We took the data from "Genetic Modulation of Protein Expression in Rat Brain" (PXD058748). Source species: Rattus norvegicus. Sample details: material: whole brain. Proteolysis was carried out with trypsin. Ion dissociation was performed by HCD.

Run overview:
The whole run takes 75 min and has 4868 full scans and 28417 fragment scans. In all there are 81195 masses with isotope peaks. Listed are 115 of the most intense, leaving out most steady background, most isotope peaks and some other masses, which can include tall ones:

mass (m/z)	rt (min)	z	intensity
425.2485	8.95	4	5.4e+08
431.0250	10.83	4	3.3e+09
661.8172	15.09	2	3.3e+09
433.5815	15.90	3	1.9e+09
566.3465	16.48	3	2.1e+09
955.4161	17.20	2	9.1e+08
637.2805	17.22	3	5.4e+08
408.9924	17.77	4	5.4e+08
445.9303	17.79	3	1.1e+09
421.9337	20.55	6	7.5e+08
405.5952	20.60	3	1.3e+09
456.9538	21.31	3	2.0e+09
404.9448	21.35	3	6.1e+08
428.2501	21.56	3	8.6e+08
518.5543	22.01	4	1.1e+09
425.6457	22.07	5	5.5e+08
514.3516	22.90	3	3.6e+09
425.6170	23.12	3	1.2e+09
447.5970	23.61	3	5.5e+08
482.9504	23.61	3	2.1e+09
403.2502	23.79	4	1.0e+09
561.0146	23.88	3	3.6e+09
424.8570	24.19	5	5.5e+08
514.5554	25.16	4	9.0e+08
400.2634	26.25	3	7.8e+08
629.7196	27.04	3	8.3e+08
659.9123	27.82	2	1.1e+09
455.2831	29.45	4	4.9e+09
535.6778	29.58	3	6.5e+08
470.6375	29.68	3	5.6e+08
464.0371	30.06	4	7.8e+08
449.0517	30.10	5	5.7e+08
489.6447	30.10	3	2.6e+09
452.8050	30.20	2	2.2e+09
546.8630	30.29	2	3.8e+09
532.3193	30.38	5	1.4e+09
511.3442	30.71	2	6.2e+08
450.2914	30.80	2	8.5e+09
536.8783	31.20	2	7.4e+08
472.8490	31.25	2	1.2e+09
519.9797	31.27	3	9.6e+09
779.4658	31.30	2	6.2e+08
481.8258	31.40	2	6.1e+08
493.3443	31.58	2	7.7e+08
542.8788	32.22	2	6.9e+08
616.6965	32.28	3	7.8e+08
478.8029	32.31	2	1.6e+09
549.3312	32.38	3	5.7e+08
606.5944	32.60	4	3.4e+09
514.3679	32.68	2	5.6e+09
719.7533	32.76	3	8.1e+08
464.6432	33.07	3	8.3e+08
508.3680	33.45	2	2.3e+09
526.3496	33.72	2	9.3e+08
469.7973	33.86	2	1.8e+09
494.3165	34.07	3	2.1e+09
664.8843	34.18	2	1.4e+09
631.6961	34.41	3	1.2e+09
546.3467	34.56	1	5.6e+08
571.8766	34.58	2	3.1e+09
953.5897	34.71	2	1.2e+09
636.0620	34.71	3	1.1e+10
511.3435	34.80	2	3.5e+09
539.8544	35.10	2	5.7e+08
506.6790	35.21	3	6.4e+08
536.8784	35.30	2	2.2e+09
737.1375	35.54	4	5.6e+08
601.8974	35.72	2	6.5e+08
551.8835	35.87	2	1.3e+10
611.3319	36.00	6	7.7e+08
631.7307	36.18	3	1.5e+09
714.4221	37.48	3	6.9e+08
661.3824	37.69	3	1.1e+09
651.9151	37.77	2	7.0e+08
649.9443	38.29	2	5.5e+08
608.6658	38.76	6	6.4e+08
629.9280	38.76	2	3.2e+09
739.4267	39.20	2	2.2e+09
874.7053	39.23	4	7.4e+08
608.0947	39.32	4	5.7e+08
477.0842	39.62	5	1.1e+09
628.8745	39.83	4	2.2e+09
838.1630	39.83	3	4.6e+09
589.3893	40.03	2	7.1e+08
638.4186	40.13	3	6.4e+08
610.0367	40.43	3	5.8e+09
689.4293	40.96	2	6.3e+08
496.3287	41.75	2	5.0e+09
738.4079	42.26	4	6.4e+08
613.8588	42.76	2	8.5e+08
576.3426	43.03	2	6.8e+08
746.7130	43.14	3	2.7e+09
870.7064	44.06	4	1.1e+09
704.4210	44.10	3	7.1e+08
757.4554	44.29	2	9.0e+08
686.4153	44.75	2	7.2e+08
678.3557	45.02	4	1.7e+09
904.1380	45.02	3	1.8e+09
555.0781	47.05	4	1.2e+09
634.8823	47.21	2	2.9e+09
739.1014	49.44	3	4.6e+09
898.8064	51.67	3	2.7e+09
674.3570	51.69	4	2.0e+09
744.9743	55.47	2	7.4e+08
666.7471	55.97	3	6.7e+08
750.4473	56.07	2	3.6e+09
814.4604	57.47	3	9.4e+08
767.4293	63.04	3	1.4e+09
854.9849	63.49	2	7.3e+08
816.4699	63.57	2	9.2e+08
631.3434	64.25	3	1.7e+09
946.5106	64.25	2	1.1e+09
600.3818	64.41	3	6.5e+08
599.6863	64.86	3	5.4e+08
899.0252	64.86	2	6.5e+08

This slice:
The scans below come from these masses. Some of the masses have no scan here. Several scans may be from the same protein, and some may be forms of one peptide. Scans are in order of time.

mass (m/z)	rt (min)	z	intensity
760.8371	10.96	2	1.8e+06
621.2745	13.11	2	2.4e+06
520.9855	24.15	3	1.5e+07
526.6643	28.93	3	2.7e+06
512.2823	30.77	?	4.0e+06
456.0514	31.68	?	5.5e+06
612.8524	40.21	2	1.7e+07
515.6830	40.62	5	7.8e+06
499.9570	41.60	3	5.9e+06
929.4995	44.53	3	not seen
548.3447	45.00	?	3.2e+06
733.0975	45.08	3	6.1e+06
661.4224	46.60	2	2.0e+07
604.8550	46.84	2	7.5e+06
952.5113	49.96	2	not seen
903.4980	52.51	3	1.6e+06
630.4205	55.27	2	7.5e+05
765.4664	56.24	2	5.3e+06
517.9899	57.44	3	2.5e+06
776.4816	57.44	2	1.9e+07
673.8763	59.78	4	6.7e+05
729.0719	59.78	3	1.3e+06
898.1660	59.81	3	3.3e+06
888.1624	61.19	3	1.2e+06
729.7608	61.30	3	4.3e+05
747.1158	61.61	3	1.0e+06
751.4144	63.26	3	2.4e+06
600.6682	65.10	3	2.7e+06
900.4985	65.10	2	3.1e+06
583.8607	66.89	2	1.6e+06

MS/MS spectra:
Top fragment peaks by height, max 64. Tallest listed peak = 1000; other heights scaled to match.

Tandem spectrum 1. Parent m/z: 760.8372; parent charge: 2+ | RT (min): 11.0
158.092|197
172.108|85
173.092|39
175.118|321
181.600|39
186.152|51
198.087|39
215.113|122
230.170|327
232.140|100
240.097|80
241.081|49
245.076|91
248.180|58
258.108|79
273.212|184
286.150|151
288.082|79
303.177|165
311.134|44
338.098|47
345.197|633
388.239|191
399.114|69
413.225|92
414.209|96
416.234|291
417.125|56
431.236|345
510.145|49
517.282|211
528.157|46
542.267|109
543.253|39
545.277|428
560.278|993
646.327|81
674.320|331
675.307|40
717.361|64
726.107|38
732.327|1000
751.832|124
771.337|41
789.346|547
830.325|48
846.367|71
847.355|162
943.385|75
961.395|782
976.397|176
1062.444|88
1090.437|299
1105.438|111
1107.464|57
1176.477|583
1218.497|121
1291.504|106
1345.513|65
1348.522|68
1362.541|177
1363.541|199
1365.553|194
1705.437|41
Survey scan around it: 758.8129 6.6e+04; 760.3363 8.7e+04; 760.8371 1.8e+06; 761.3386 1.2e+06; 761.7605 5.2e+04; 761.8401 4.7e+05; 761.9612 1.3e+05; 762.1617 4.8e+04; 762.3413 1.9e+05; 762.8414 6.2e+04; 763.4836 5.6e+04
Matches:
1) (tmt)-DAEEDGDEQAGR 99%
Protein: RNA helicase (Dhx38, D4A321)
Interpreted peaks: 175.12 y1; 232.14 y2; 303.18 y3; 431.24 y4; 560.28 y5; 675.31 y6; 732.33 y7; 847.36 y8; 976.40 y9; 1105.44 y10; 1176.48 y11; 345.20 b1; 416.23 b2; 545.28 b3; 674.32 b4; 789.35 b5; 846.37 b6; 961.40 b7; 1090.44 b8; 1218.50 b9; 158.09 y1-NH3; 215.11 y2-NH3; 286.15 y3-NH3; 413.23 y4-H2O; 414.21 y4-NH3; 542.27 y5-H2O; 543.25 y5-NH3; 830.33 y8-NH3; 771.34 b5-H2O; 943.39 b7-H2O; 388.24 a2; 517.28 a3; 646.33 a4; 1062.44 a8; 751.83 precursor-H2O^2; 240.10 internal EQ-H2O; 245.08 internal ED; 258.11 internal EQ; 288.08 internal DGD; 417.13 internal EDGD; 230.17 intact tag

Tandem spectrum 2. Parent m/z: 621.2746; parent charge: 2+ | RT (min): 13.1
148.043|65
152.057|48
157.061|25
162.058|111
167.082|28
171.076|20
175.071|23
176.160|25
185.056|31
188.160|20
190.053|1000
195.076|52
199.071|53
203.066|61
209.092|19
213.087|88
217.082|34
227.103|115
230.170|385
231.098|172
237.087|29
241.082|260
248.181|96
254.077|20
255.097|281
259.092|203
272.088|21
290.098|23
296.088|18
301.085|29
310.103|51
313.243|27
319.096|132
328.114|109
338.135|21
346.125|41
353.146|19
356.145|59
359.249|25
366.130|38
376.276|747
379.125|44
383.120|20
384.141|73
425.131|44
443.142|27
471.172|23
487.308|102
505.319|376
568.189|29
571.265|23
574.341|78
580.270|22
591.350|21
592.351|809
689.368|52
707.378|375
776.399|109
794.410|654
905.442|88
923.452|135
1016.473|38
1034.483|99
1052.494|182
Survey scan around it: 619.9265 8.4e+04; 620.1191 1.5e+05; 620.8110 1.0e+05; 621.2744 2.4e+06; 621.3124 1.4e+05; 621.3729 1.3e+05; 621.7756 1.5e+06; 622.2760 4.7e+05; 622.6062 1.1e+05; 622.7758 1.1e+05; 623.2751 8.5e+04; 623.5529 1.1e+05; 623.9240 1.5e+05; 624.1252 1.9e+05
Matches:
1) (ac)-M(ox)EESDSEK(tmt) 99%
Protein: Ras-related GTP-binding protein B (RragB, Q63487)
Interpreted peaks: 376.28 y1; 505.32 y2; 592.35 y3; 707.38 y4; 794.41 y5; 923.45 y6; 1052.49 y7; 190.05 b1; 319.10 b2; 359.25 y1-NH3; 487.31 y2-H2O; 574.34 y3-H2O; 689.37 y4-H2O; 776.40 y5-H2O; 905.44 y6-H2O; 1034.48 y7-H2O; 255.10 b2-CH4SO; 301.09 b2-H2O; 384.14 b3-CH4SO; 471.17 b4-CH4SO; 162.06 a1; 175.07 internal SD-CO; 185.06 internal SD-H2O; 199.07 internal ES-H2O; 203.07 internal SD; 217.08 internal ES; 231.10 internal EE-CO; 241.08 internal EE-H2O; 259.09 internal EE; 272.09 internal SDS-H2O; 290.10 internal SDS; 328.11 internal EES-H2O; 346.13 internal EES; 230.17 intact tag

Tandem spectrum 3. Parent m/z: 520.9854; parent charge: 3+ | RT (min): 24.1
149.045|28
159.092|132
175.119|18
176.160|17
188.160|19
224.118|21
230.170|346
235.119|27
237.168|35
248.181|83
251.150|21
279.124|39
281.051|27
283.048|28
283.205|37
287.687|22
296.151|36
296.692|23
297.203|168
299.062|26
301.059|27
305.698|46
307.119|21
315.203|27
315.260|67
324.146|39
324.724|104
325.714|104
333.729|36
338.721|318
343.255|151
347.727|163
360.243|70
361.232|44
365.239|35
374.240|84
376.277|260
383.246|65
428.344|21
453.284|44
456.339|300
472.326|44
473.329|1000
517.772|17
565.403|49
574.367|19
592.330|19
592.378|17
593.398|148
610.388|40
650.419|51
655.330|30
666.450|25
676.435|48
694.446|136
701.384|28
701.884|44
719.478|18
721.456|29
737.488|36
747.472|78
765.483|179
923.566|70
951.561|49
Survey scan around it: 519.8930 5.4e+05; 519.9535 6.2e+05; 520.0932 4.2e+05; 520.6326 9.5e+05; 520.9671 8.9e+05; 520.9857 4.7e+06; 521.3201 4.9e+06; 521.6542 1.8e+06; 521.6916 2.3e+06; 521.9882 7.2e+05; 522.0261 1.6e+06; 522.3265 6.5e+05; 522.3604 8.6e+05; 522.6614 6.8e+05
Matches:
1) (tmt)-ILHTAWHPK(tmt) 99%
Protein: Serine/threonine-protein phosphatase 2A 55 kDa regulatory subunit B alpha isoform (Ppp2r2a, P36876)
Interpreted peaks: 376.28 y1; 473.33 y2; 237.17 y2^2; 610.39 y3; 305.70 y3^2; 343.26 b1; 456.34 b2; 593.40 b3; 297.20 b3^2; 694.45 b4; 347.73 b4^2; 765.48 b5; 383.25 b5^2; 951.56 b6; 592.38 y3-H2O; 676.44 b4-H2O; 338.72 b4-H2O^2; 747.47 b5-H2O; 374.24 b5-H2O^2; 315.26 a1; 428.34 a2; 565.40 a3; 666.45 a4; 737.49 a5; 923.57 a6; 235.12 internal HP; 251.15 internal LH; 296.15 internal WH-CO; 324.15 internal WH; 159.09 imm W; 230.17 intact tag

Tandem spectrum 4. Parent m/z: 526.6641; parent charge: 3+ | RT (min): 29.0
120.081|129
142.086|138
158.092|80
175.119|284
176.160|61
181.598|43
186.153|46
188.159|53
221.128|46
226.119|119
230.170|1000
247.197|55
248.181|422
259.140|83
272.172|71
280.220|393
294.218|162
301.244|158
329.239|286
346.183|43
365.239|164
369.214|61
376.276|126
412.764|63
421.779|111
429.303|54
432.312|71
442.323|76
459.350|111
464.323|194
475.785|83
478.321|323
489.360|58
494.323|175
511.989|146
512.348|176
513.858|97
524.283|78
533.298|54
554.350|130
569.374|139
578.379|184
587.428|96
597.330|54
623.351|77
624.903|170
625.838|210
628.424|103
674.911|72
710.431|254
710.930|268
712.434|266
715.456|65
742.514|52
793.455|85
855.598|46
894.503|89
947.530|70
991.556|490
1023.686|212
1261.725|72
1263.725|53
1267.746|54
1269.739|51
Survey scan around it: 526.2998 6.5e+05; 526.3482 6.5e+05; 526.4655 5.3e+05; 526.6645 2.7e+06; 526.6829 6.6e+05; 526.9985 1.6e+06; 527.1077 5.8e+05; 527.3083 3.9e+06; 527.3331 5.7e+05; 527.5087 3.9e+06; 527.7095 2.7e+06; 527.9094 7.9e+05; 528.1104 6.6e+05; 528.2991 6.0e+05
Matches:
1) (tmt)-K(tmt)PTGLVTFTR 99%
Protein: Poly(ADP-ribose) glycohydrolase (Parg, Q9QYM2)
Interpreted peaks: 175.12 y1; 524.28 y4; 623.35 y5; 793.46 y7; 894.50 y8; 991.56 y9; 587.43 b1; 294.22 b1^2; 421.78 b4^2; 478.32 b5^2; 578.38 b7^2; 158.09 y1-NH3; 259.14 y2-NH3; 569.37 b7-H2O^2; 369.21 internal PTGL; 120.08 imm F; 230.17 intact tag

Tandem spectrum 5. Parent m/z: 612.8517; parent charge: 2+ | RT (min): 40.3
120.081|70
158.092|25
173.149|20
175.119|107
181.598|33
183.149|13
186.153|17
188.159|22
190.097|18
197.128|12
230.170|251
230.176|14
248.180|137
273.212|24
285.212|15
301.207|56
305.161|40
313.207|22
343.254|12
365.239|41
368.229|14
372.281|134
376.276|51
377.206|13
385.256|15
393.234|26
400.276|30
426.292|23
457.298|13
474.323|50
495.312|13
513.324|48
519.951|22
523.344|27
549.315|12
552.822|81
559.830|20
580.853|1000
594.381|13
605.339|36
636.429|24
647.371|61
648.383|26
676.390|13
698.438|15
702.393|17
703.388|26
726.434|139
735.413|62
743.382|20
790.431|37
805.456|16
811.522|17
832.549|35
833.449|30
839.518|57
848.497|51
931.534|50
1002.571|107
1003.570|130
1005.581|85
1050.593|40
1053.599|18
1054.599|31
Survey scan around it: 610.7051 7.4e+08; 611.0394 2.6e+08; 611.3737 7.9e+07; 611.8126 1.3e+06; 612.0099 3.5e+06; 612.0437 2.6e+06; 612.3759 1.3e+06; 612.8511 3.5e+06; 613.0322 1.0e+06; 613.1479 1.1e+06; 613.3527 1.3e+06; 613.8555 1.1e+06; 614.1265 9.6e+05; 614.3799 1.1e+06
Matches:
1) (tmt)-M(ox)ISVNIFR 90%
Protein: Serine/threonine-protein phosphatase 2A 56 kDa regulatory subunit beta isoform (Ppp2r5b, Q80W83)
Interpreted peaks: 175.12 y1; 549.32 y4; 648.38 y5; 735.41 y6; 848.50 y7; 377.21 b1; 676.39 b4; 790.43 b5; 1050.59 b7; 158.09 y1-NH3; 305.16 y2-NH3; 426.29 b2-CH4SO; 513.32 b3-CH4SO; 726.43 b5-CH4SO; 839.52 b6-CH4SO; 580.85 precursor-CH4SO^2; 120.08 imm F; 230.17 intact tag

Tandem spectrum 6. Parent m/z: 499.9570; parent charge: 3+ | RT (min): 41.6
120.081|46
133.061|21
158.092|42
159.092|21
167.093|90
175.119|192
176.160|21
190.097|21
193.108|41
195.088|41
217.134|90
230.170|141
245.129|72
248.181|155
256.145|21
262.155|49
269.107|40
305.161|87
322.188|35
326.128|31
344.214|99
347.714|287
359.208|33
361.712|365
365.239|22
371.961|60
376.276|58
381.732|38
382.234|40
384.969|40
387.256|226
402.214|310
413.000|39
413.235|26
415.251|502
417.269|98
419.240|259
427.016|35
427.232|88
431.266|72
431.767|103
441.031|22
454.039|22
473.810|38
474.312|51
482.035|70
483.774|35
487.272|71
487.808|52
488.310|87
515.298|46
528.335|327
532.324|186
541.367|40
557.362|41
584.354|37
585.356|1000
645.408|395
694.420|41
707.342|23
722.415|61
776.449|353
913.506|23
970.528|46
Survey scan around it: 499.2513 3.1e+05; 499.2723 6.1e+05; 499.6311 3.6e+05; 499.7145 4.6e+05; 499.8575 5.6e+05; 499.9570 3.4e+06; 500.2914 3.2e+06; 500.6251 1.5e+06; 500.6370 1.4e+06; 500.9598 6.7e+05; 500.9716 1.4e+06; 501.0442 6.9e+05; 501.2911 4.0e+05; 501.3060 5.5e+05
Matches:
1) (tmt)-GGAIGHMLLPFR 99%
Protein: Short chain dehydrogenase/reductase family 39U, member 1 (Sdr39u1, A0A8I6AMY4)
Interpreted peaks: 175.12 y1; 322.19 y2; 419.24 y3; 532.32 y4; 645.41 y5; 776.45 y6; 913.51 y7; 970.53 y8; 344.21 b2; 415.25 b3; 528.34 b4; 585.36 b5; 722.42 b6; 361.71 b6^2; 427.23 b7^2; 483.77 b8^2; 158.09 y1-NH3; 305.16 y2-NH3; 402.21 y3-NH3; 515.30 y4-NH3; 387.26 a3; 557.36 a5; 694.42 a6; 167.09 internal GH-CO; 195.09 internal GH; 217.13 internal PF-CO; 245.13 internal PF; 269.11 internal HM; 326.13 internal GHM; 120.08 imm F; 230.17 intact tag

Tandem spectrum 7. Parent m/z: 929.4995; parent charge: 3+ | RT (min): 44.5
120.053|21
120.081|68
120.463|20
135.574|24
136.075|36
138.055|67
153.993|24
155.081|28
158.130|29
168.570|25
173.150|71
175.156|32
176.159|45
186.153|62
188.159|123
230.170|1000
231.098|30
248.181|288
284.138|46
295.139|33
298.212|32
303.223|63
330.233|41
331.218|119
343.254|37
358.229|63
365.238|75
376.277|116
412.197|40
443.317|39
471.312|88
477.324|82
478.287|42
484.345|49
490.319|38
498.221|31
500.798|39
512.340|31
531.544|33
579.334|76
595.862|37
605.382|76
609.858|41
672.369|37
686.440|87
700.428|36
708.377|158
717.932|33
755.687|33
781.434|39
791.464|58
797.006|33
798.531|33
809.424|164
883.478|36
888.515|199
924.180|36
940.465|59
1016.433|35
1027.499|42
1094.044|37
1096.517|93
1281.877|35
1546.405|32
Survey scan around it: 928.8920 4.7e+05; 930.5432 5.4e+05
Matches:
1) (tmt)-TFTETMSSLC(cam)PGK(tmt)PWQTK(tmt) 99%
Protein: MYG1 exonuclease (Myg1, Q641W2)
Interpreted peaks: 376.28 y1; 477.32 y2; 605.38 y3; 791.46 y4; 888.52 y5; 700.43 y8^2; 331.22 b1; 478.29 b2; 579.33 b3; 708.38 b4; 809.42 b5; 940.47 b6; 1027.50 b7; 1096.52 b8-H2O; 303.22 a1; 781.43 a5; 412.20 internal PWQ; 512.34 internal PGK(tmt); 672.37 internal C(cam)PGK(tmt); 120.08 imm F; 230.17 intact tag

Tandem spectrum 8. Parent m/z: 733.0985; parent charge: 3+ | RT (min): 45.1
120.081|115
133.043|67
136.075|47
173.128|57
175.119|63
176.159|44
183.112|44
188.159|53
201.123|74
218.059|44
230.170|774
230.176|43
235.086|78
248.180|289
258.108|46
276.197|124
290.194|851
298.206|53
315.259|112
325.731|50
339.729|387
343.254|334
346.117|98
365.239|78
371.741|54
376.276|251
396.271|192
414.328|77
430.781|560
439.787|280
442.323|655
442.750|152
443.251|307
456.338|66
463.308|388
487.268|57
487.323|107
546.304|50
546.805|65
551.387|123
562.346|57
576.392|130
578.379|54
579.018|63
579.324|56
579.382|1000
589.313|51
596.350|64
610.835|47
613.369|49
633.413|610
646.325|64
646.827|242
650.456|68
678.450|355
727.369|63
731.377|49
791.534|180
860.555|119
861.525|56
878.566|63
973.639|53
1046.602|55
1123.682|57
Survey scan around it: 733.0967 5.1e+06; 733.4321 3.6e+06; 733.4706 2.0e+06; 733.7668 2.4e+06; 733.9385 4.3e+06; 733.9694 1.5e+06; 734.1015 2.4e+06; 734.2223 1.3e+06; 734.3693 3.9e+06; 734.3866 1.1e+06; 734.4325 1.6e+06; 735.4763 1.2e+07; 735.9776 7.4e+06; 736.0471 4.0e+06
Matches:
1) (tmt)-LVHVLSLC(cam)GQEVGLSK(tmt) 99%
Protein: Furry-like protein (Fry, C0IXW6)
Interpreted peaks: 376.28 y1; 463.31 y2; 576.39 y3; 633.41 y4; 861.53 y6; 1046.60 y8; 343.25 b1; 442.32 b2; 579.38 b3; 290.19 b3^2; 678.45 b4; 339.73 b4^2; 791.53 b5; 396.27 b5^2; 878.57 b6; 439.79 b6^2; 860.56 b6-H2O; 430.78 b6-H2O^2; 973.64 b7-H2O; 487.32 b7-H2O^2; 315.26 a1; 414.33 a2; 551.39 a3; 650.46 a4; 173.13 internal LS-CO; 183.11 internal LS-H2O; 201.12 internal LS; 218.06 internal C(cam)G; 258.11 internal QE; 346.12 internal C(cam)GQ; 133.04 imm C(cam); 230.17 intact tag

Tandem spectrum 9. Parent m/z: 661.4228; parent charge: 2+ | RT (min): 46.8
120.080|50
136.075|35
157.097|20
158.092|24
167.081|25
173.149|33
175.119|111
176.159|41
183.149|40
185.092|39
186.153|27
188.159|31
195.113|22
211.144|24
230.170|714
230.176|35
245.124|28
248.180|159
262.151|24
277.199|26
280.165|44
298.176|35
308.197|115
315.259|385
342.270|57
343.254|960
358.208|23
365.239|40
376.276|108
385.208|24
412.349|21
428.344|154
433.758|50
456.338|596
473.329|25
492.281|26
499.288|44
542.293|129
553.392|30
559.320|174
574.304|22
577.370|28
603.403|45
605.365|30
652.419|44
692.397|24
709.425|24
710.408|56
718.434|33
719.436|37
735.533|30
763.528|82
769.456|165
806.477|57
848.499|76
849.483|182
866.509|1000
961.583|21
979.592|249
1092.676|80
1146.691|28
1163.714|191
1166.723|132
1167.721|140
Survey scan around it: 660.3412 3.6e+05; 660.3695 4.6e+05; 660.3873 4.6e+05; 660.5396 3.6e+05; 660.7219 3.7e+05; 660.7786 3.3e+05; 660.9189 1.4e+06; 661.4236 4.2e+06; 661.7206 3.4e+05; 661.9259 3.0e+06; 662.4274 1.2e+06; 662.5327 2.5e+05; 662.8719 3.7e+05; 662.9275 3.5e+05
Matches:
1) (tmt)-LIPPIPSISR 99%
Protein: Cytochrome P450 4X1 (Cyp4x1, Q8K4D6)
Interpreted peaks: 175.12 y1; 262.15 y2; 559.32 y5; 280.17 y5^2; 769.46 y7; 866.51 y8; 433.76 y8^2; 979.59 y9; 343.25 b1; 456.34 b2; 553.39 b3; 763.53 b5; 158.09 y1-NH3; 245.12 y2-NH3; 358.21 y3-NH3; 542.29 y5-NH3; 848.50 y8-H2O; 849.48 y8-NH3; 961.58 y9-H2O; 315.26 a1; 428.34 a2; 735.53 a5; 652.42 precursor-H2O^2; 157.10 internal PS-CO; 167.08 internal PS-H2O; 183.15 internal IP-CO; 185.09 internal PS; 195.11 internal PP; 211.14 internal IP; 298.18 internal IPS; 308.20 internal IPP; 385.21 internal PSIS; 492.28 internal PPIPS; 605.37 internal PPIPSI; 230.17 intact tag

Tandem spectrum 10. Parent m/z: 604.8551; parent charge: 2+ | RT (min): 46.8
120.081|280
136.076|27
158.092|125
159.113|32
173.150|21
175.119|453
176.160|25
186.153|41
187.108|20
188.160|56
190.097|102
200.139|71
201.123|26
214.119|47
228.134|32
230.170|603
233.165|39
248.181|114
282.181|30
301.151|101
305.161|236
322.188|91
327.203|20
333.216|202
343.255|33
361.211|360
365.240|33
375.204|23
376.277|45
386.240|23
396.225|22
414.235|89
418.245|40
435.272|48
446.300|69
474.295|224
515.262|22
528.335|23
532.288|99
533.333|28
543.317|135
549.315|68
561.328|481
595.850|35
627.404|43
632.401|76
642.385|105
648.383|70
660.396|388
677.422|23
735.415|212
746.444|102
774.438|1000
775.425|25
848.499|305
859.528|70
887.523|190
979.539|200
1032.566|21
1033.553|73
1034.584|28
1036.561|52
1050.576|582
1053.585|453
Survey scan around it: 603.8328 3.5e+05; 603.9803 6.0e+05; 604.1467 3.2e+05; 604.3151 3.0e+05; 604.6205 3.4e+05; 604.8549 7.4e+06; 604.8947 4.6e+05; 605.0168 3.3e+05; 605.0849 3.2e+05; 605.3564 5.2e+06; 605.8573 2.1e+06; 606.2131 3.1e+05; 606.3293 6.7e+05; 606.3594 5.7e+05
Relative to scan 5, this peptide measures about 15.99 Da lighter. Recurring here: scan 5's y1, y4, y5, y6 and y7. Moved by the same mass: scan 5's b1 to 361.21, b4 to 660.40, b5 to 774.44, b7 to 1034.58.
Matches:
1) (tmt)-MISVNIFR 99%
Protein: Serine/threonine-protein phosphatase 2A 56 kDa regulatory subunit beta isoform (Ppp2r5b, Q80W83)
Interpreted peaks: 175.12 y1; 322.19 y2; 435.27 y3; 549.32 y4; 648.38 y5; 735.42 y6; 848.50 y7; 361.21 b1; 474.30 b2; 561.33 b3; 660.40 b4; 774.44 b5; 887.52 b6; 1034.58 b7; 158.09 y1-NH3; 305.16 y2-NH3; 418.25 y3-NH3; 532.29 y4-NH3; 543.32 b3-H2O; 642.39 b4-H2O; 333.22 a1; 446.30 a2; 533.33 a3; 632.40 a4; 746.44 a5; 859.53 a6; 595.85 precursor-H2O^2; 159.11 internal SV-CO; 187.11 internal SV; 200.14 internal NI-CO; 201.12 internal IS; 214.12 internal VN; 228.13 internal NI; 301.15 internal SVN; 327.20 internal VNI; 375.20 internal NIF; 414.24 internal ISVN; 120.08 imm F; 230.17 intact tag

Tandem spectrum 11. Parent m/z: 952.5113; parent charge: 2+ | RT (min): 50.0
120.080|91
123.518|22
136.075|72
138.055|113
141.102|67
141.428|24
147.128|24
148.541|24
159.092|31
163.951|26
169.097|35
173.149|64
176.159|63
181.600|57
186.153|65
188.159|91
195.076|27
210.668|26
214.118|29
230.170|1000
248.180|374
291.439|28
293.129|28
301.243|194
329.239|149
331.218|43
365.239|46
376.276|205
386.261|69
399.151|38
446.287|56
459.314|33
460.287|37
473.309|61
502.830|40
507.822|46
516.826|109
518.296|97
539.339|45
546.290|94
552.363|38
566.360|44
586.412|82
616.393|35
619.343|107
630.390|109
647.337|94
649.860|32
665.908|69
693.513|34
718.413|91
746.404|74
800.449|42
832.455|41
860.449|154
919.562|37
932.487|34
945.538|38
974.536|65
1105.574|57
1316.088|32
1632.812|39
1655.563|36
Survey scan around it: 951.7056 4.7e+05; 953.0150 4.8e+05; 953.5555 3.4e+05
Matches:
1) (tmt)-VGC(cam)TVNLMNFYK(tmt) 99%
Protein: Dedicator of cyto-kinesis 3 (Dock3, F1M4N6)
Interpreted peaks: 376.28 y1; 539.34 y2; 800.45 y4; 329.24 b1; 386.26 b2; 546.29 b3; 647.34 b4; 746.40 b5; 860.45 b6; 301.24 a1; 518.30 a3; 619.34 a4; 718.41 a5; 832.46 a6; 120.08 imm F; 136.08 imm Y; 230.17 intact tag

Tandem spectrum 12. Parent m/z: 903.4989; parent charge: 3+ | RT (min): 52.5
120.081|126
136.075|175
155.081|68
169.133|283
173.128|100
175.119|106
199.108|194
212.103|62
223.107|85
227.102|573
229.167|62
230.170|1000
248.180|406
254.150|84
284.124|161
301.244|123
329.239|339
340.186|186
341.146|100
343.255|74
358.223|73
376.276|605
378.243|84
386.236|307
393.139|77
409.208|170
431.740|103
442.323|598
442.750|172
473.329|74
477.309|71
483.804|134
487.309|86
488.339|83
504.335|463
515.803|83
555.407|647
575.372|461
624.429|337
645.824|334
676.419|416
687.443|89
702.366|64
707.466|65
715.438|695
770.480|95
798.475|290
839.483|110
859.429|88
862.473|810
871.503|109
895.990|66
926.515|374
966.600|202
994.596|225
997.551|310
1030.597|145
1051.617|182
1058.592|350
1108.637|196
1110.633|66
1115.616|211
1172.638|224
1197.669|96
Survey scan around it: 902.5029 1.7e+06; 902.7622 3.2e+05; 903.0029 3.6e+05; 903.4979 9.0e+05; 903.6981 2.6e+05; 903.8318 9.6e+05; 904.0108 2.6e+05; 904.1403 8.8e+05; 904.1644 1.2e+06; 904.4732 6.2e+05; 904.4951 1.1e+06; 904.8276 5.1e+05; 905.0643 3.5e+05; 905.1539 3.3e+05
Matches:
1) (tmt)-VLIC(cam)M(ox)PVGGPELSLASYTAQK(tmt) 99%
Protein: a variant or close relative of Phosphatase and actin regulator 1 (Phactr1, P62024)
Interpreted peaks: 376.28 y1; 504.34 y2; 575.37 y3; 676.42 y4; 839.48 y5; 926.52 y6; 997.55 y7; 1110.63 y8; 1197.67 y9; 329.24 b1; 442.32 b2; 555.41 b3; 715.44 b4; 862.47 b5; 1058.59 b7; 1115.62 b8; 1172.64 b9; 487.31 y2-NH3; 798.48 b5-CH4SO; 994.60 b7-CH4SO; 1051.62 b8-CH4SO; 1108.64 b9-CH4SO; 301.24 a1; 687.44 a4; 1030.60 a7; 155.08 internal GP; 199.11 internal PE-CO; 212.10 internal GGP; 227.10 internal PE; 254.15 internal PVG; 284.12 internal GPE; 340.19 internal PEL; 341.15 internal GGPE; 136.08 imm Y; 230.17 intact tag

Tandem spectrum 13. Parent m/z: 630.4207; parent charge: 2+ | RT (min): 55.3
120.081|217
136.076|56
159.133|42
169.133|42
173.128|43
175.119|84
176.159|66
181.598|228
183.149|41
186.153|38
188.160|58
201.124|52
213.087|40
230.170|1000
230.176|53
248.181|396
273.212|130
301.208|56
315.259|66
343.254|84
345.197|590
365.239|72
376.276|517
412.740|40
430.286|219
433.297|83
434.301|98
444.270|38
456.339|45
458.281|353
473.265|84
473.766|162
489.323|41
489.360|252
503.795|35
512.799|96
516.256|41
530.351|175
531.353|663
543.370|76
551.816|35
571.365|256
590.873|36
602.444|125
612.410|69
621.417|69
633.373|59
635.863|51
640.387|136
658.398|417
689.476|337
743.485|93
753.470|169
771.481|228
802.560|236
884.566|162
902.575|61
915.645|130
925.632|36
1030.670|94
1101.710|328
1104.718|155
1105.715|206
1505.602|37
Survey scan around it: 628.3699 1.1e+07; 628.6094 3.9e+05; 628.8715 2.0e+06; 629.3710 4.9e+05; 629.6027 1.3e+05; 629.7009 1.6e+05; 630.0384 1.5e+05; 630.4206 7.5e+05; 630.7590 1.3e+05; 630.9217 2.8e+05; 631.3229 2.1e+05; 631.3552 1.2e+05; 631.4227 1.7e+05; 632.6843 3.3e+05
Matches:
1) (tmt)-DILSLLK(tmt) 80%
2) (tmt)-DIISLLK(tmt) 20%
Protein: Histone-lysine N-methyltransferase 2D (Kmt2d, A0A0G2JVD6)
Interpreted peaks, assuming the first: 376.28 y1; 489.36 y2; 602.44 y3; 689.48 y4; 802.56 y5; 915.65 y6; 345.20 b1; 458.28 b2; 571.37 b3; 658.40 b4; 771.48 b5; 884.57 b6; 640.39 b4-H2O; 753.47 b5-H2O; 430.29 a2; 543.37 a3; 743.49 a5; 621.42 precursor-H2O^2; 173.13 internal LS-CO; 201.12 internal LS; 230.17 intact tag

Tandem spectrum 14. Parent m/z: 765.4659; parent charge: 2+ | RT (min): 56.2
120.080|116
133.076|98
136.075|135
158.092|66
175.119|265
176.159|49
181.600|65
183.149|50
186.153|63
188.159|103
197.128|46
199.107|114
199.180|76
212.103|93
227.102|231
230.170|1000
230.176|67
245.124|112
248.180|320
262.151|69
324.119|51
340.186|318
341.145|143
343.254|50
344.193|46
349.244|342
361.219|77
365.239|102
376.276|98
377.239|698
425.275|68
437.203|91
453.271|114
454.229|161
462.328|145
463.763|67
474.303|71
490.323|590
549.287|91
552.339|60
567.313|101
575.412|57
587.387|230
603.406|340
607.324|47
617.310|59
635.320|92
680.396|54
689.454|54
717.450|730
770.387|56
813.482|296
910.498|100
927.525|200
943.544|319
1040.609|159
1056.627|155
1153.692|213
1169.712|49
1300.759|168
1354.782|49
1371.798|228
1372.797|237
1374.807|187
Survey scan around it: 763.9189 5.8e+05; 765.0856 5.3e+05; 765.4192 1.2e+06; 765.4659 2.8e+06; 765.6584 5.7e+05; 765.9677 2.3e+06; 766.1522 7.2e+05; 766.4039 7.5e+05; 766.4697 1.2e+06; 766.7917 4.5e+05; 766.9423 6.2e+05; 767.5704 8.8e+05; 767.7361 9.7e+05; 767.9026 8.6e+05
Matches:
1) (tmt)-FLINPELIVSR 99%
Protein: Poly(ADP-ribose) glycohydrolase (Parg, Q9QYM2)
Interpreted peaks: 175.12 y1; 262.15 y2; 361.22 y3; 474.30 y4; 587.39 y5; 813.48 y7; 927.53 y8; 1040.61 y9; 1153.69 y10; 377.24 b1; 490.32 b2; 603.41 b3; 717.45 b4; 943.54 b6; 1056.63 b7; 1169.71 b8; 158.09 y1-NH3; 245.12 y2-NH3; 344.19 y3-NH3; 910.50 y8-NH3; 349.24 a1; 462.33 a2; 575.41 a3; 689.45 a4; 199.11 internal PE-CO; 212.10 internal NP; 227.10 internal PE; 340.19 internal PEL; 341.15 internal NPE; 453.27 internal PELI; 454.23 internal INPE; 552.34 internal PELIV; 120.08 imm F; 230.17 intact tag

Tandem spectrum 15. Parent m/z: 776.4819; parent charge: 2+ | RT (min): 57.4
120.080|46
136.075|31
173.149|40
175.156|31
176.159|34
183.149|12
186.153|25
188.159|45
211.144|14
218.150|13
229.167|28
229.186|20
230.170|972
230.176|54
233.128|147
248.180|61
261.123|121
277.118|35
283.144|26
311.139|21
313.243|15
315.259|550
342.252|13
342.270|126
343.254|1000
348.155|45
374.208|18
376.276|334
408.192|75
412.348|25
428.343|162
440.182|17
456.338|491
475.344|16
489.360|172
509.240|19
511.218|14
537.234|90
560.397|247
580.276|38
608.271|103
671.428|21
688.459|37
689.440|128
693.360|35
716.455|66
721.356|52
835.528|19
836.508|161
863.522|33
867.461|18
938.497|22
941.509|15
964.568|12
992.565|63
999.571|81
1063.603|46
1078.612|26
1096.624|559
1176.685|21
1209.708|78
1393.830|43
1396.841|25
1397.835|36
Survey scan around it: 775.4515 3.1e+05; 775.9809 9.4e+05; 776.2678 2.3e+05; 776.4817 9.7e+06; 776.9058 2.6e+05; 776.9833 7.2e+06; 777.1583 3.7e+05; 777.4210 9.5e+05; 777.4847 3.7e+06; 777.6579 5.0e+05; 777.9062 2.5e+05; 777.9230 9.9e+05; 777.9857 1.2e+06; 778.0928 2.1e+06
Matches:
1) (tmt)-IIPYFEALK(tmt) 99%
Protein: Rho GTPase-activating protein 35 (Arhgap35, P81128)
Interpreted peaks: 376.28 y1; 489.36 y2; 560.40 y3; 689.44 y4; 836.51 y5; 999.57 y6; 1096.62 y7; 1209.71 y8; 343.25 b1; 456.34 b2; 716.46 b4; 863.52 b5; 992.57 b6; 1063.60 b7; 1176.69 b8; 671.43 y4-H2O; 1078.61 y7-H2O; 315.26 a1; 428.34 a2; 688.46 a4; 835.53 a5; 964.57 a6; 183.15 internal IP-CO; 211.14 internal IP; 233.13 internal PY-CO; 261.12 internal PY; 277.12 internal FE; 283.14 internal YF-CO; 311.14 internal YF; 348.16 internal FEA; 374.21 internal IPY; 408.19 internal PYF; 440.18 internal YFE; 511.22 internal YFEA; 537.23 internal PYFE; 608.27 internal PYFEA; 721.36 internal PYFEAL; 120.08 imm F; 136.08 imm Y; 230.17 intact tag

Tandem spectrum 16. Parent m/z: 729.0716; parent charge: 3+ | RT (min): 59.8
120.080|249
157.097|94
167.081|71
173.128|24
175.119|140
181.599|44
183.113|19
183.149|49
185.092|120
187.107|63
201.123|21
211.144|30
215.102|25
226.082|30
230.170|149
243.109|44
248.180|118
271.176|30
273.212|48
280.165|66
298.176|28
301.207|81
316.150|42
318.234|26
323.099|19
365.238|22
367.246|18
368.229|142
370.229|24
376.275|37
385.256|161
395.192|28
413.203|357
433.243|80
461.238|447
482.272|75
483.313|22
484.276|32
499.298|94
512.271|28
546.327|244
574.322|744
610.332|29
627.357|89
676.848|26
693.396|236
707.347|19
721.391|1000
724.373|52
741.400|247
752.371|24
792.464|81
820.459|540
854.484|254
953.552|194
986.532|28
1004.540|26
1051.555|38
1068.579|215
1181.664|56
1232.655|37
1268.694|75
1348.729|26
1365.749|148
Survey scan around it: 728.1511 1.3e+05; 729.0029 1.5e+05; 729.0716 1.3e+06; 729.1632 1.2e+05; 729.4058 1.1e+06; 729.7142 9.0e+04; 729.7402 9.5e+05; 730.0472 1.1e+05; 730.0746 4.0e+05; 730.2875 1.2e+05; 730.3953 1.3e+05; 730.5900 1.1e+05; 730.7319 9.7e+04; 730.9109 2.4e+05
Matches:
1) (tmt)-AC(cam)LFVPSIDVLNQNPLR 99%
Protein: Exostosin glycosyltransferase 2 (Ext2, A0A0G2KAH7)
Interpreted peaks: 175.12 y1; 385.26 y3; 499.30 y4; 627.36 y5; 741.40 y6; 854.48 y7; 953.55 y8; 1068.58 y9; 1181.66 y10; 1268.69 y11; 1365.75 y12; 301.21 b1; 461.24 b2; 574.32 b3; 721.39 b4; 820.46 b5; 1004.54 b7; 1232.66 b9; 271.18 y2-NH3; 367.25 y3-H2O; 368.23 y3-NH3; 482.27 y4-NH3; 610.33 y5-NH3; 724.37 y6-NH3; 1051.56 y9-NH3; 1348.73 y12-NH3; 986.53 b7-H2O; 273.21 a1; 433.24 a2; 546.33 a3; 693.40 a4; 792.46 a5; 157.10 internal PS-CO; 167.08 internal PS-H2O; 173.13 internal SI-CO; 183.11 internal SI-H2O; 183.15 internal PL-CO; 185.09 internal PS; 187.11 internal DV-CO; 201.12 internal SI; 211.14 internal PL; 215.10 internal DV; 243.11 internal NQ; 280.17 internal PSI-H2O; 298.18 internal PSI; 316.15 internal SID; 413.20 internal PSID; 512.27 internal PSIDV; 120.08 imm F; 230.17 intact tag

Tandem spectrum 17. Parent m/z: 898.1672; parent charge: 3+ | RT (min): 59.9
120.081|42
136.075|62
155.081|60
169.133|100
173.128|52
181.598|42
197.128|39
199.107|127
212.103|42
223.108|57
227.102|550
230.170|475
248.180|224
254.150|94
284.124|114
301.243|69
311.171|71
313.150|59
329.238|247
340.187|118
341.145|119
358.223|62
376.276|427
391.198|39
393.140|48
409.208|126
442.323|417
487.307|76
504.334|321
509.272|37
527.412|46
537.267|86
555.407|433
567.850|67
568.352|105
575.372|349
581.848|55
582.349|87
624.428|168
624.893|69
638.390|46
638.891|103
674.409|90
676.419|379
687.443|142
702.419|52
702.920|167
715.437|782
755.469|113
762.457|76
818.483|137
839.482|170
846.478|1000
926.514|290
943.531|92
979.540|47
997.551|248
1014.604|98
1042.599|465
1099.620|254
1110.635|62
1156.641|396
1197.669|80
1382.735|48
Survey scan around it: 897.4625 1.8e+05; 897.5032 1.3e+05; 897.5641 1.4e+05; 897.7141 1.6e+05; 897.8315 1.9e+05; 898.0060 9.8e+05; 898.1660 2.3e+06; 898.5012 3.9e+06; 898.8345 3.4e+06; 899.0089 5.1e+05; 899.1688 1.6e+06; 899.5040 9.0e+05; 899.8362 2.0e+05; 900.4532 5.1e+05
Compared with scan 12, the neutral mass is about 16.00 Da lighter. Shared peaks include scan 12's y2, y3, y4, y5, y6, y7, y8 and y9. Shifted by that mass: that scan's b5 to 846.48, b7 to 1042.60, b8 to 1099.62, b9 to 1156.64.
Matches:
1) (tmt)-VLIC(cam)MPVGGPELSLASYTAQK(tmt) 99%
Protein: a variant or close relative of Phosphatase and actin regulator 1 (Phactr1, P62024)
Interpreted peaks: 376.28 y1; 504.33 y2; 575.37 y3; 676.42 y4; 839.48 y5; 926.51 y6; 997.55 y7; 1110.64 y8; 1197.67 y9; 329.24 b1; 442.32 b2; 555.41 b3; 715.44 b4; 846.48 b5; 943.53 b6; 1042.60 b7; 1099.62 b8; 1156.64 b9; 1382.74 b11; 487.31 y2-NH3; 979.54 y7-H2O; 301.24 a1; 527.41 a3; 687.44 a4; 818.48 a5; 1014.60 a7; 155.08 internal GP; 169.13 internal PV-CO; 197.13 internal PV; 199.11 internal PE-CO; 212.10 internal GGP; 227.10 internal PE; 254.15 internal PVG; 284.12 internal GPE; 311.17 internal PVGG; 340.19 internal PEL; 341.15 internal GGPE; 537.27 internal PVGGPE; 136.08 imm Y; 230.17 intact tag

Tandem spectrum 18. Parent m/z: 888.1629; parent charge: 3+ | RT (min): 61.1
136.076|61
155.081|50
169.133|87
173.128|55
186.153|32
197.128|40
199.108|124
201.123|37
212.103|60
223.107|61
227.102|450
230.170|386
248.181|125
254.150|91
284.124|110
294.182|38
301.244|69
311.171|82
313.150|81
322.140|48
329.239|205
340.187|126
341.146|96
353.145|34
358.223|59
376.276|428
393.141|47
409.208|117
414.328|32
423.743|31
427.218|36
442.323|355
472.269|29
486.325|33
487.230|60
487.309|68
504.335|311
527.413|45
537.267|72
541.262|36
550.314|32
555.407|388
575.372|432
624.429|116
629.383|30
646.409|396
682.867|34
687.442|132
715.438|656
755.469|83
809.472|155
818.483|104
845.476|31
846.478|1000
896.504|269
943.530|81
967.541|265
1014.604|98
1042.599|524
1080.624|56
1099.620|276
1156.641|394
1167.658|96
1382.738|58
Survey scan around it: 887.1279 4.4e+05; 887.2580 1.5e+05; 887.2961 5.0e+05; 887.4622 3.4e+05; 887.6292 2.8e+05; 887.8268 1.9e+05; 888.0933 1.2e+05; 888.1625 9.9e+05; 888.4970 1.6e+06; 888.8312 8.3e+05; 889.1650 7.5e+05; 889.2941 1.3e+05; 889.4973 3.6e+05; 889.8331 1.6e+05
Matches:
1) (tmt)-VLIC(cam)MPVGGPELSLASYAAQK(tmt) 99%
Protein: Phosphatase and actin regulator 1 (Phactr1, P62024)
Interpreted peaks: 376.28 y1; 504.34 y2; 575.37 y3; 646.41 y4; 809.47 y5; 896.50 y6; 967.54 y7; 1080.62 y8; 1167.66 y9; 329.24 b1; 442.32 b2; 555.41 b3; 715.44 b4; 846.48 b5; 943.53 b6; 1042.60 b7; 1099.62 b8; 1156.64 b9; 1382.74 b11; 486.33 y2-H2O; 487.31 y2-NH3; 629.38 y4-NH3; 301.24 a1; 414.33 a2; 527.41 a3; 687.44 a4; 818.48 a5; 1014.60 a7; 155.08 internal GP; 169.13 internal PV-CO; 173.13 internal LS-CO; 197.13 internal PV; 199.11 internal PE-CO; 201.12 internal LS; 212.10 internal GGP; 227.10 internal PE; 254.15 internal PVG; 284.12 internal GPE; 311.17 internal PVGG; 322.14 internal ASY; 340.19 internal PEL; 341.15 internal GGPE; 427.22 internal PELS; 537.27 internal PVGGPE; 136.08 imm Y; 230.17 intact tag

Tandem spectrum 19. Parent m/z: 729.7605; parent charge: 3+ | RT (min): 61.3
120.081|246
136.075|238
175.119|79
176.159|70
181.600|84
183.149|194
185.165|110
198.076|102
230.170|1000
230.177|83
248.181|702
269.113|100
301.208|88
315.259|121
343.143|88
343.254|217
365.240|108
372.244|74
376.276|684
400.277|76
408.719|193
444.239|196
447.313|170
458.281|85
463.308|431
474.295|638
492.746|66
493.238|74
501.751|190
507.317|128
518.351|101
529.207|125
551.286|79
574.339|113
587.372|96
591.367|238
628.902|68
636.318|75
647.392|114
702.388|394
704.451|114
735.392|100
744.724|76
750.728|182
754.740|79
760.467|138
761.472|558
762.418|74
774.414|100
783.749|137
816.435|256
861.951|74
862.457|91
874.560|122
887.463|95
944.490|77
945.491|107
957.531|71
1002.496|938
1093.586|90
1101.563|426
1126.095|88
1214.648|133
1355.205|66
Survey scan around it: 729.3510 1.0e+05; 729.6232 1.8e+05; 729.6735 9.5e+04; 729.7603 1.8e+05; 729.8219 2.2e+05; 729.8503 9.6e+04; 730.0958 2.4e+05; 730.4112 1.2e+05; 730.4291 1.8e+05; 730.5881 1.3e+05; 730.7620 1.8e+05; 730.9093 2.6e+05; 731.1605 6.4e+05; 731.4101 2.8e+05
Matches:
1) (tmt)-IMPMNADVIVLGLQSK(tmt) 99%
Protein: Actin filament-associated protein 1-like 2 (Afap1l2, A0A8I5ZSJ9)
Interpreted peaks: 376.28 y1; 463.31 y2; 591.37 y3; 704.45 y4; 761.47 y5; 874.56 y6; 343.25 b1; 474.30 b2; 702.39 b4; 816.44 b5; 887.46 b6; 1002.50 b7; 1101.56 b8; 1214.65 b9; 574.34 y3-NH3; 315.26 a1; 343.14 internal PMN; 529.21 internal PMNAD; 230.17 intact tag

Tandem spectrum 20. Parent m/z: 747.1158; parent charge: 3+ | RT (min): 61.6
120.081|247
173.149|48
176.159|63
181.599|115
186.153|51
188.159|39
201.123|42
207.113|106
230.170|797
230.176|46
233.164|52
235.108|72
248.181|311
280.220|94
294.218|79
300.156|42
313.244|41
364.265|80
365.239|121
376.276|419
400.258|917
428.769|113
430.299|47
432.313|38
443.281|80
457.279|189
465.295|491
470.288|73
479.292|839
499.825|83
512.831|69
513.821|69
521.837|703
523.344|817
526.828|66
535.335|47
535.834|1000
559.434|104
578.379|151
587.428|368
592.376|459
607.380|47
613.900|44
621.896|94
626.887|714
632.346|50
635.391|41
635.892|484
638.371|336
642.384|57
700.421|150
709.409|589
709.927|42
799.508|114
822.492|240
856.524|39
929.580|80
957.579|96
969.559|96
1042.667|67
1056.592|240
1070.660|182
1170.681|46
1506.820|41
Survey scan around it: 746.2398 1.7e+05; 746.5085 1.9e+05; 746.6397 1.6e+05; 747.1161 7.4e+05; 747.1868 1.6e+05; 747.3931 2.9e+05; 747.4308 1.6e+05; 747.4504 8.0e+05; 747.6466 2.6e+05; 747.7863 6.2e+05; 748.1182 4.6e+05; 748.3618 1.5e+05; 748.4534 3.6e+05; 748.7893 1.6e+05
Matches:
1) (tmt)-K(tmt)PDGTLISFIADFK(tmt) 99%
Protein: Out at first protein homolog (Oaf, Q6AYE5)
Interpreted peaks: 376.28 y1; 523.34 y2; 638.37 y3; 709.41 y4; 822.49 y5; 969.56 y6; 1056.59 y7; 587.43 b1; 294.22 b1^2; 799.51 b3; 400.26 b3^2; 856.52 b4; 428.77 b4^2; 957.58 b5; 479.29 b5^2; 1070.66 b6; 535.83 b6^2; 592.38 b7^2; 635.89 b8^2; 470.29 b5-H2O^2; 526.83 b6-H2O^2; 626.89 b8-H2O^2; 700.42 b9-H2O^2; 559.43 a1; 929.58 a5; 1042.67 a6; 201.12 internal IS; 207.11 internal SF-CO; 235.11 internal SF; 300.16 internal IAD; 120.08 imm F; 230.17 intact tag

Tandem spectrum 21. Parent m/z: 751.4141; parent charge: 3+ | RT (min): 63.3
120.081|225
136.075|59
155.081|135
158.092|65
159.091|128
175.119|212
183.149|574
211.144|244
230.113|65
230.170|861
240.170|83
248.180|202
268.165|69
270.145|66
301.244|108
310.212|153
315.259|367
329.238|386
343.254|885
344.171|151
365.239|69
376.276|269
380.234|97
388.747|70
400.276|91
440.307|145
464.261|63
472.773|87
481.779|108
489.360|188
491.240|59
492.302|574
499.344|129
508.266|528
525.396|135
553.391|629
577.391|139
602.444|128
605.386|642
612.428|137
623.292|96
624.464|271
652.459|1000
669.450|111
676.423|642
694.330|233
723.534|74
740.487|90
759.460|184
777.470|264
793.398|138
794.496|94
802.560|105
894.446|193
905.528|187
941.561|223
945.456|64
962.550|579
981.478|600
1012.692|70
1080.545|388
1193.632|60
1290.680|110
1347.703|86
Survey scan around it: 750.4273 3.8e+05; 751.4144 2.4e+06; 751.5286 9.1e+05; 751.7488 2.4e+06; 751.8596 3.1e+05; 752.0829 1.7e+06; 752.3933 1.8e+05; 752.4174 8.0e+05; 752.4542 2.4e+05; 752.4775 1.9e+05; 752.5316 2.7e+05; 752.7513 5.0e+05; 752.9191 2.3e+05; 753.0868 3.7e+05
Matches:
1) (tmt)-VYIATQGPIVSTVADFWR 99%
Protein: protein-tyrosine-phosphatase (Ptpn5, A0A0G2QC31)
Interpreted peaks: 175.12 y1; 508.27 y3; 623.29 y4; 694.33 y5; 793.40 y6; 894.45 y7; 981.48 y8; 491.24 y8^2; 1080.55 y9; 1193.63 y10; 1290.68 y11; 1347.70 y12; 329.24 b1; 492.30 b2; 605.39 b3; 676.42 b4; 777.47 b5; 905.53 b6; 962.55 b7; 158.09 y1-NH3; 344.17 y2-NH3; 759.46 b5-H2O; 301.24 a1; 577.39 a3; 155.08 internal GP; 183.15 internal PI-CO; 211.14 internal PI; 230.11 internal TQ; 268.17 internal GPI; 310.21 internal PIV; 120.08 imm F; 136.08 imm Y; 159.09 imm W; 230.17 intact tag

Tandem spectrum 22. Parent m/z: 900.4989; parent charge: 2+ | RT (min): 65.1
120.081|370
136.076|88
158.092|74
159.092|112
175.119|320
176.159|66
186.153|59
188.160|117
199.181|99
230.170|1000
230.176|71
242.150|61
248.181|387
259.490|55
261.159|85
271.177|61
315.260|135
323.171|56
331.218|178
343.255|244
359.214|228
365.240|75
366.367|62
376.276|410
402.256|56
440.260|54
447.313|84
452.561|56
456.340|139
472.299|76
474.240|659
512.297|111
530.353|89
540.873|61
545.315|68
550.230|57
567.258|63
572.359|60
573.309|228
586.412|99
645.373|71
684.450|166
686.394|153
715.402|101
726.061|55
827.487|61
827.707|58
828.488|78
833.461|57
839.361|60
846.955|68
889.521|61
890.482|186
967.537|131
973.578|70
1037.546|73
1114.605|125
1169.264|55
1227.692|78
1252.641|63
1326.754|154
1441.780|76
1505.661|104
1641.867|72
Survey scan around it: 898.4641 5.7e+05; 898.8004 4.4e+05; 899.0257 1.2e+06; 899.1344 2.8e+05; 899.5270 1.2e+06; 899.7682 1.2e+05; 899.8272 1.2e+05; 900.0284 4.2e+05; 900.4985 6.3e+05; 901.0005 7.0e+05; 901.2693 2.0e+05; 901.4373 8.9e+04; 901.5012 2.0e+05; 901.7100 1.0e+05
Matches:
1) (tmt)-EDVLFGFTNFLLR 99%
Protein: Furry-like protein (Fry, C0IXW6)
Interpreted peaks: 175.12 y1; 967.54 y8; 1114.61 y9; 1227.69 y10; 1326.75 y11; 1441.78 y12; 359.21 b1; 474.24 b2; 573.31 b3; 686.39 b4; 833.46 b5; 890.48 b6; 1037.55 b7; 1252.64 b9; 158.09 y1-NH3; 271.18 y2-NH3; 645.37 y5-NH3; 331.22 a1; 545.32 a3; 120.08 imm F; 230.17 intact tag

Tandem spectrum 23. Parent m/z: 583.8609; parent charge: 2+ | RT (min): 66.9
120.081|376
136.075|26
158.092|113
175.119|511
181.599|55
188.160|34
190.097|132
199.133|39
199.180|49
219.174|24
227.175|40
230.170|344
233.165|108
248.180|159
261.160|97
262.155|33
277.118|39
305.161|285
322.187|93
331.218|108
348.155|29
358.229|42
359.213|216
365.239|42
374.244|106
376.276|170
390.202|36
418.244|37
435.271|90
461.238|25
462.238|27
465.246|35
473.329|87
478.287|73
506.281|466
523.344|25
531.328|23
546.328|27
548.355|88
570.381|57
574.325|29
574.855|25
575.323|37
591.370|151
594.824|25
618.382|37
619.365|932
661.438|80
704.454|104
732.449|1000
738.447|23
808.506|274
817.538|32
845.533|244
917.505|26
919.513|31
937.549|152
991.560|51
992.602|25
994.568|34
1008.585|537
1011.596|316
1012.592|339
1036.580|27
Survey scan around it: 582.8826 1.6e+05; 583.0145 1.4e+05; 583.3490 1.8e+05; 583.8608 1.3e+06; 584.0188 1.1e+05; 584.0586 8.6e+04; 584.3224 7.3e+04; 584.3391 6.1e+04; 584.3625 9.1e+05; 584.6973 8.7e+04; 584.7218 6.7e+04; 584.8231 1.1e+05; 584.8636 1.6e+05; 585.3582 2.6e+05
Matches:
1) (tmt)-EFLLIFR 99%
Protein: EF-hand domain-containing protein D2 (Efhd2, Q4FZY0)
Interpreted peaks: 175.12 y1; 322.19 y2; 435.27 y3; 548.36 y4; 661.44 y5; 808.51 y6; 359.21 b1; 506.28 b2; 619.37 b3; 732.45 b4; 845.53 b5; 992.60 b6; 158.09 y1-NH3; 305.16 y2-NH3; 418.24 y3-NH3; 531.33 y4-NH3; 478.29 a2; 591.37 a3; 704.45 a4; 817.54 a5; 574.86 precursor-H2O^2; 199.18 internal LL-CO; 227.18 internal LL; 233.17 internal FL-CO; 261.16 internal FL; 374.24 internal FLL; 120.08 imm F; 230.17 intact tag

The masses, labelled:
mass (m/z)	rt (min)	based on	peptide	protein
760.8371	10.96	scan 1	(tmt)-DAEEDGDEQAGR	Dhx38
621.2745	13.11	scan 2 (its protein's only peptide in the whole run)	(ac)-M(ox)EESDSEK(tmt)	RragB (rests on one peptide)
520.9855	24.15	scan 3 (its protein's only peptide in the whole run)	(tmt)-ILHTAWHPK(tmt)	Ppp2r2a (rests on one peptide)
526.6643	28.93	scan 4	(tmt)-K(tmt)PTGLVTFTR	Parg
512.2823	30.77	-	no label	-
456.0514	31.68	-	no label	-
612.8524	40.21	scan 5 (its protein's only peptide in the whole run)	(tmt)-M(ox)ISVNIFR	Ppp2r5b (rests on one peptide)
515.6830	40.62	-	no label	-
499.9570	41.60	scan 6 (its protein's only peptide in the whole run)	(tmt)-GGAIGHMLLPFR	Sdr39u1 (rests on one peptide)
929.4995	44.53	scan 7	(tmt)-TFTETMSSLC(cam)PGK(tmt)PWQTK(tmt)	Myg1
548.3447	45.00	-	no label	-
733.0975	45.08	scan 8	(tmt)-LVHVLSLC(cam)GQEVGLSK(tmt)	Fry
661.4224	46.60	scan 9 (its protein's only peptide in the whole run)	(tmt)-LIPPIPSISR	Cyp4x1 (rests on one peptide)
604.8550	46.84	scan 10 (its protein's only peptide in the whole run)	(tmt)-MISVNIFR	Ppp2r5b (rests on one peptide)
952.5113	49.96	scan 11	(tmt)-VGC(cam)TVNLMNFYK(tmt)	Dock3
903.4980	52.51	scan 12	(tmt)-VLIC(cam)M(ox)PVGGPELSLASYTAQK(tmt)	a variant or close relative of Phactr1
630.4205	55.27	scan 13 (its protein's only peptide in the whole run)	(tmt)-DILSLLK(tmt) (I or L uncertain)	Kmt2d (rests on one peptide)
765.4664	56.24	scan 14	(tmt)-FLINPELIVSR	Parg
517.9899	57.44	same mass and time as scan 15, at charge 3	(tmt)-IIPYFEALK(tmt)	Arhgap35
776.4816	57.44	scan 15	(tmt)-IIPYFEALK(tmt)	Arhgap35
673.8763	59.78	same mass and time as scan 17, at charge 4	(tmt)-VLIC(cam)MPVGGPELSLASYTAQK(tmt)	a variant or close relative of Phactr1
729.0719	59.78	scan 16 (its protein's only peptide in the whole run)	(tmt)-AC(cam)LFVPSIDVLNQNPLR	Ext2 (rests on one peptide)
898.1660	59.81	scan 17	(tmt)-VLIC(cam)MPVGGPELSLASYTAQK(tmt)	a variant or close relative of Phactr1
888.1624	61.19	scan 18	(tmt)-VLIC(cam)MPVGGPELSLASYAAQK(tmt)	Phactr1
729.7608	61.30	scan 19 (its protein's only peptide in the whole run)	(tmt)-IMPMNADVIVLGLQSK(tmt)	Afap1l2 (rests on one peptide)
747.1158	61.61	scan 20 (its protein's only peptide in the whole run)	(tmt)-K(tmt)PDGTLISFIADFK(tmt)	Oaf (rests on one peptide)
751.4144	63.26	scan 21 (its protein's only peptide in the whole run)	(tmt)-VYIATQGPIVSTVADFWR	Ptpn5 (rests on one peptide)
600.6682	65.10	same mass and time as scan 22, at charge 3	(tmt)-EDVLFGFTNFLLR	Fry
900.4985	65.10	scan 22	(tmt)-EDVLFGFTNFLLR	Fry
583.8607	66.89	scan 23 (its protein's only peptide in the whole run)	(tmt)-EFLLIFR	Efhd2 (rests on one peptide)

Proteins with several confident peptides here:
- Scans 4 and 14: 2 peptides of Poly(ADP-ribose) glycohydrolase (Parg, Q9QYM2). These scans cover residues 686-695 and 755-765 of its 972 residues.
- Scans 8 and 22: 2 peptides of Furry-like protein (Fry, C0IXW6). These scans cover residues 660-672 and 2396-2411 of its 3011 residues.
- Scans 12, 17 and 18: 2 peptides of Phosphatase and actin regulator 1 (Phactr1, P62024) or of its close relatives.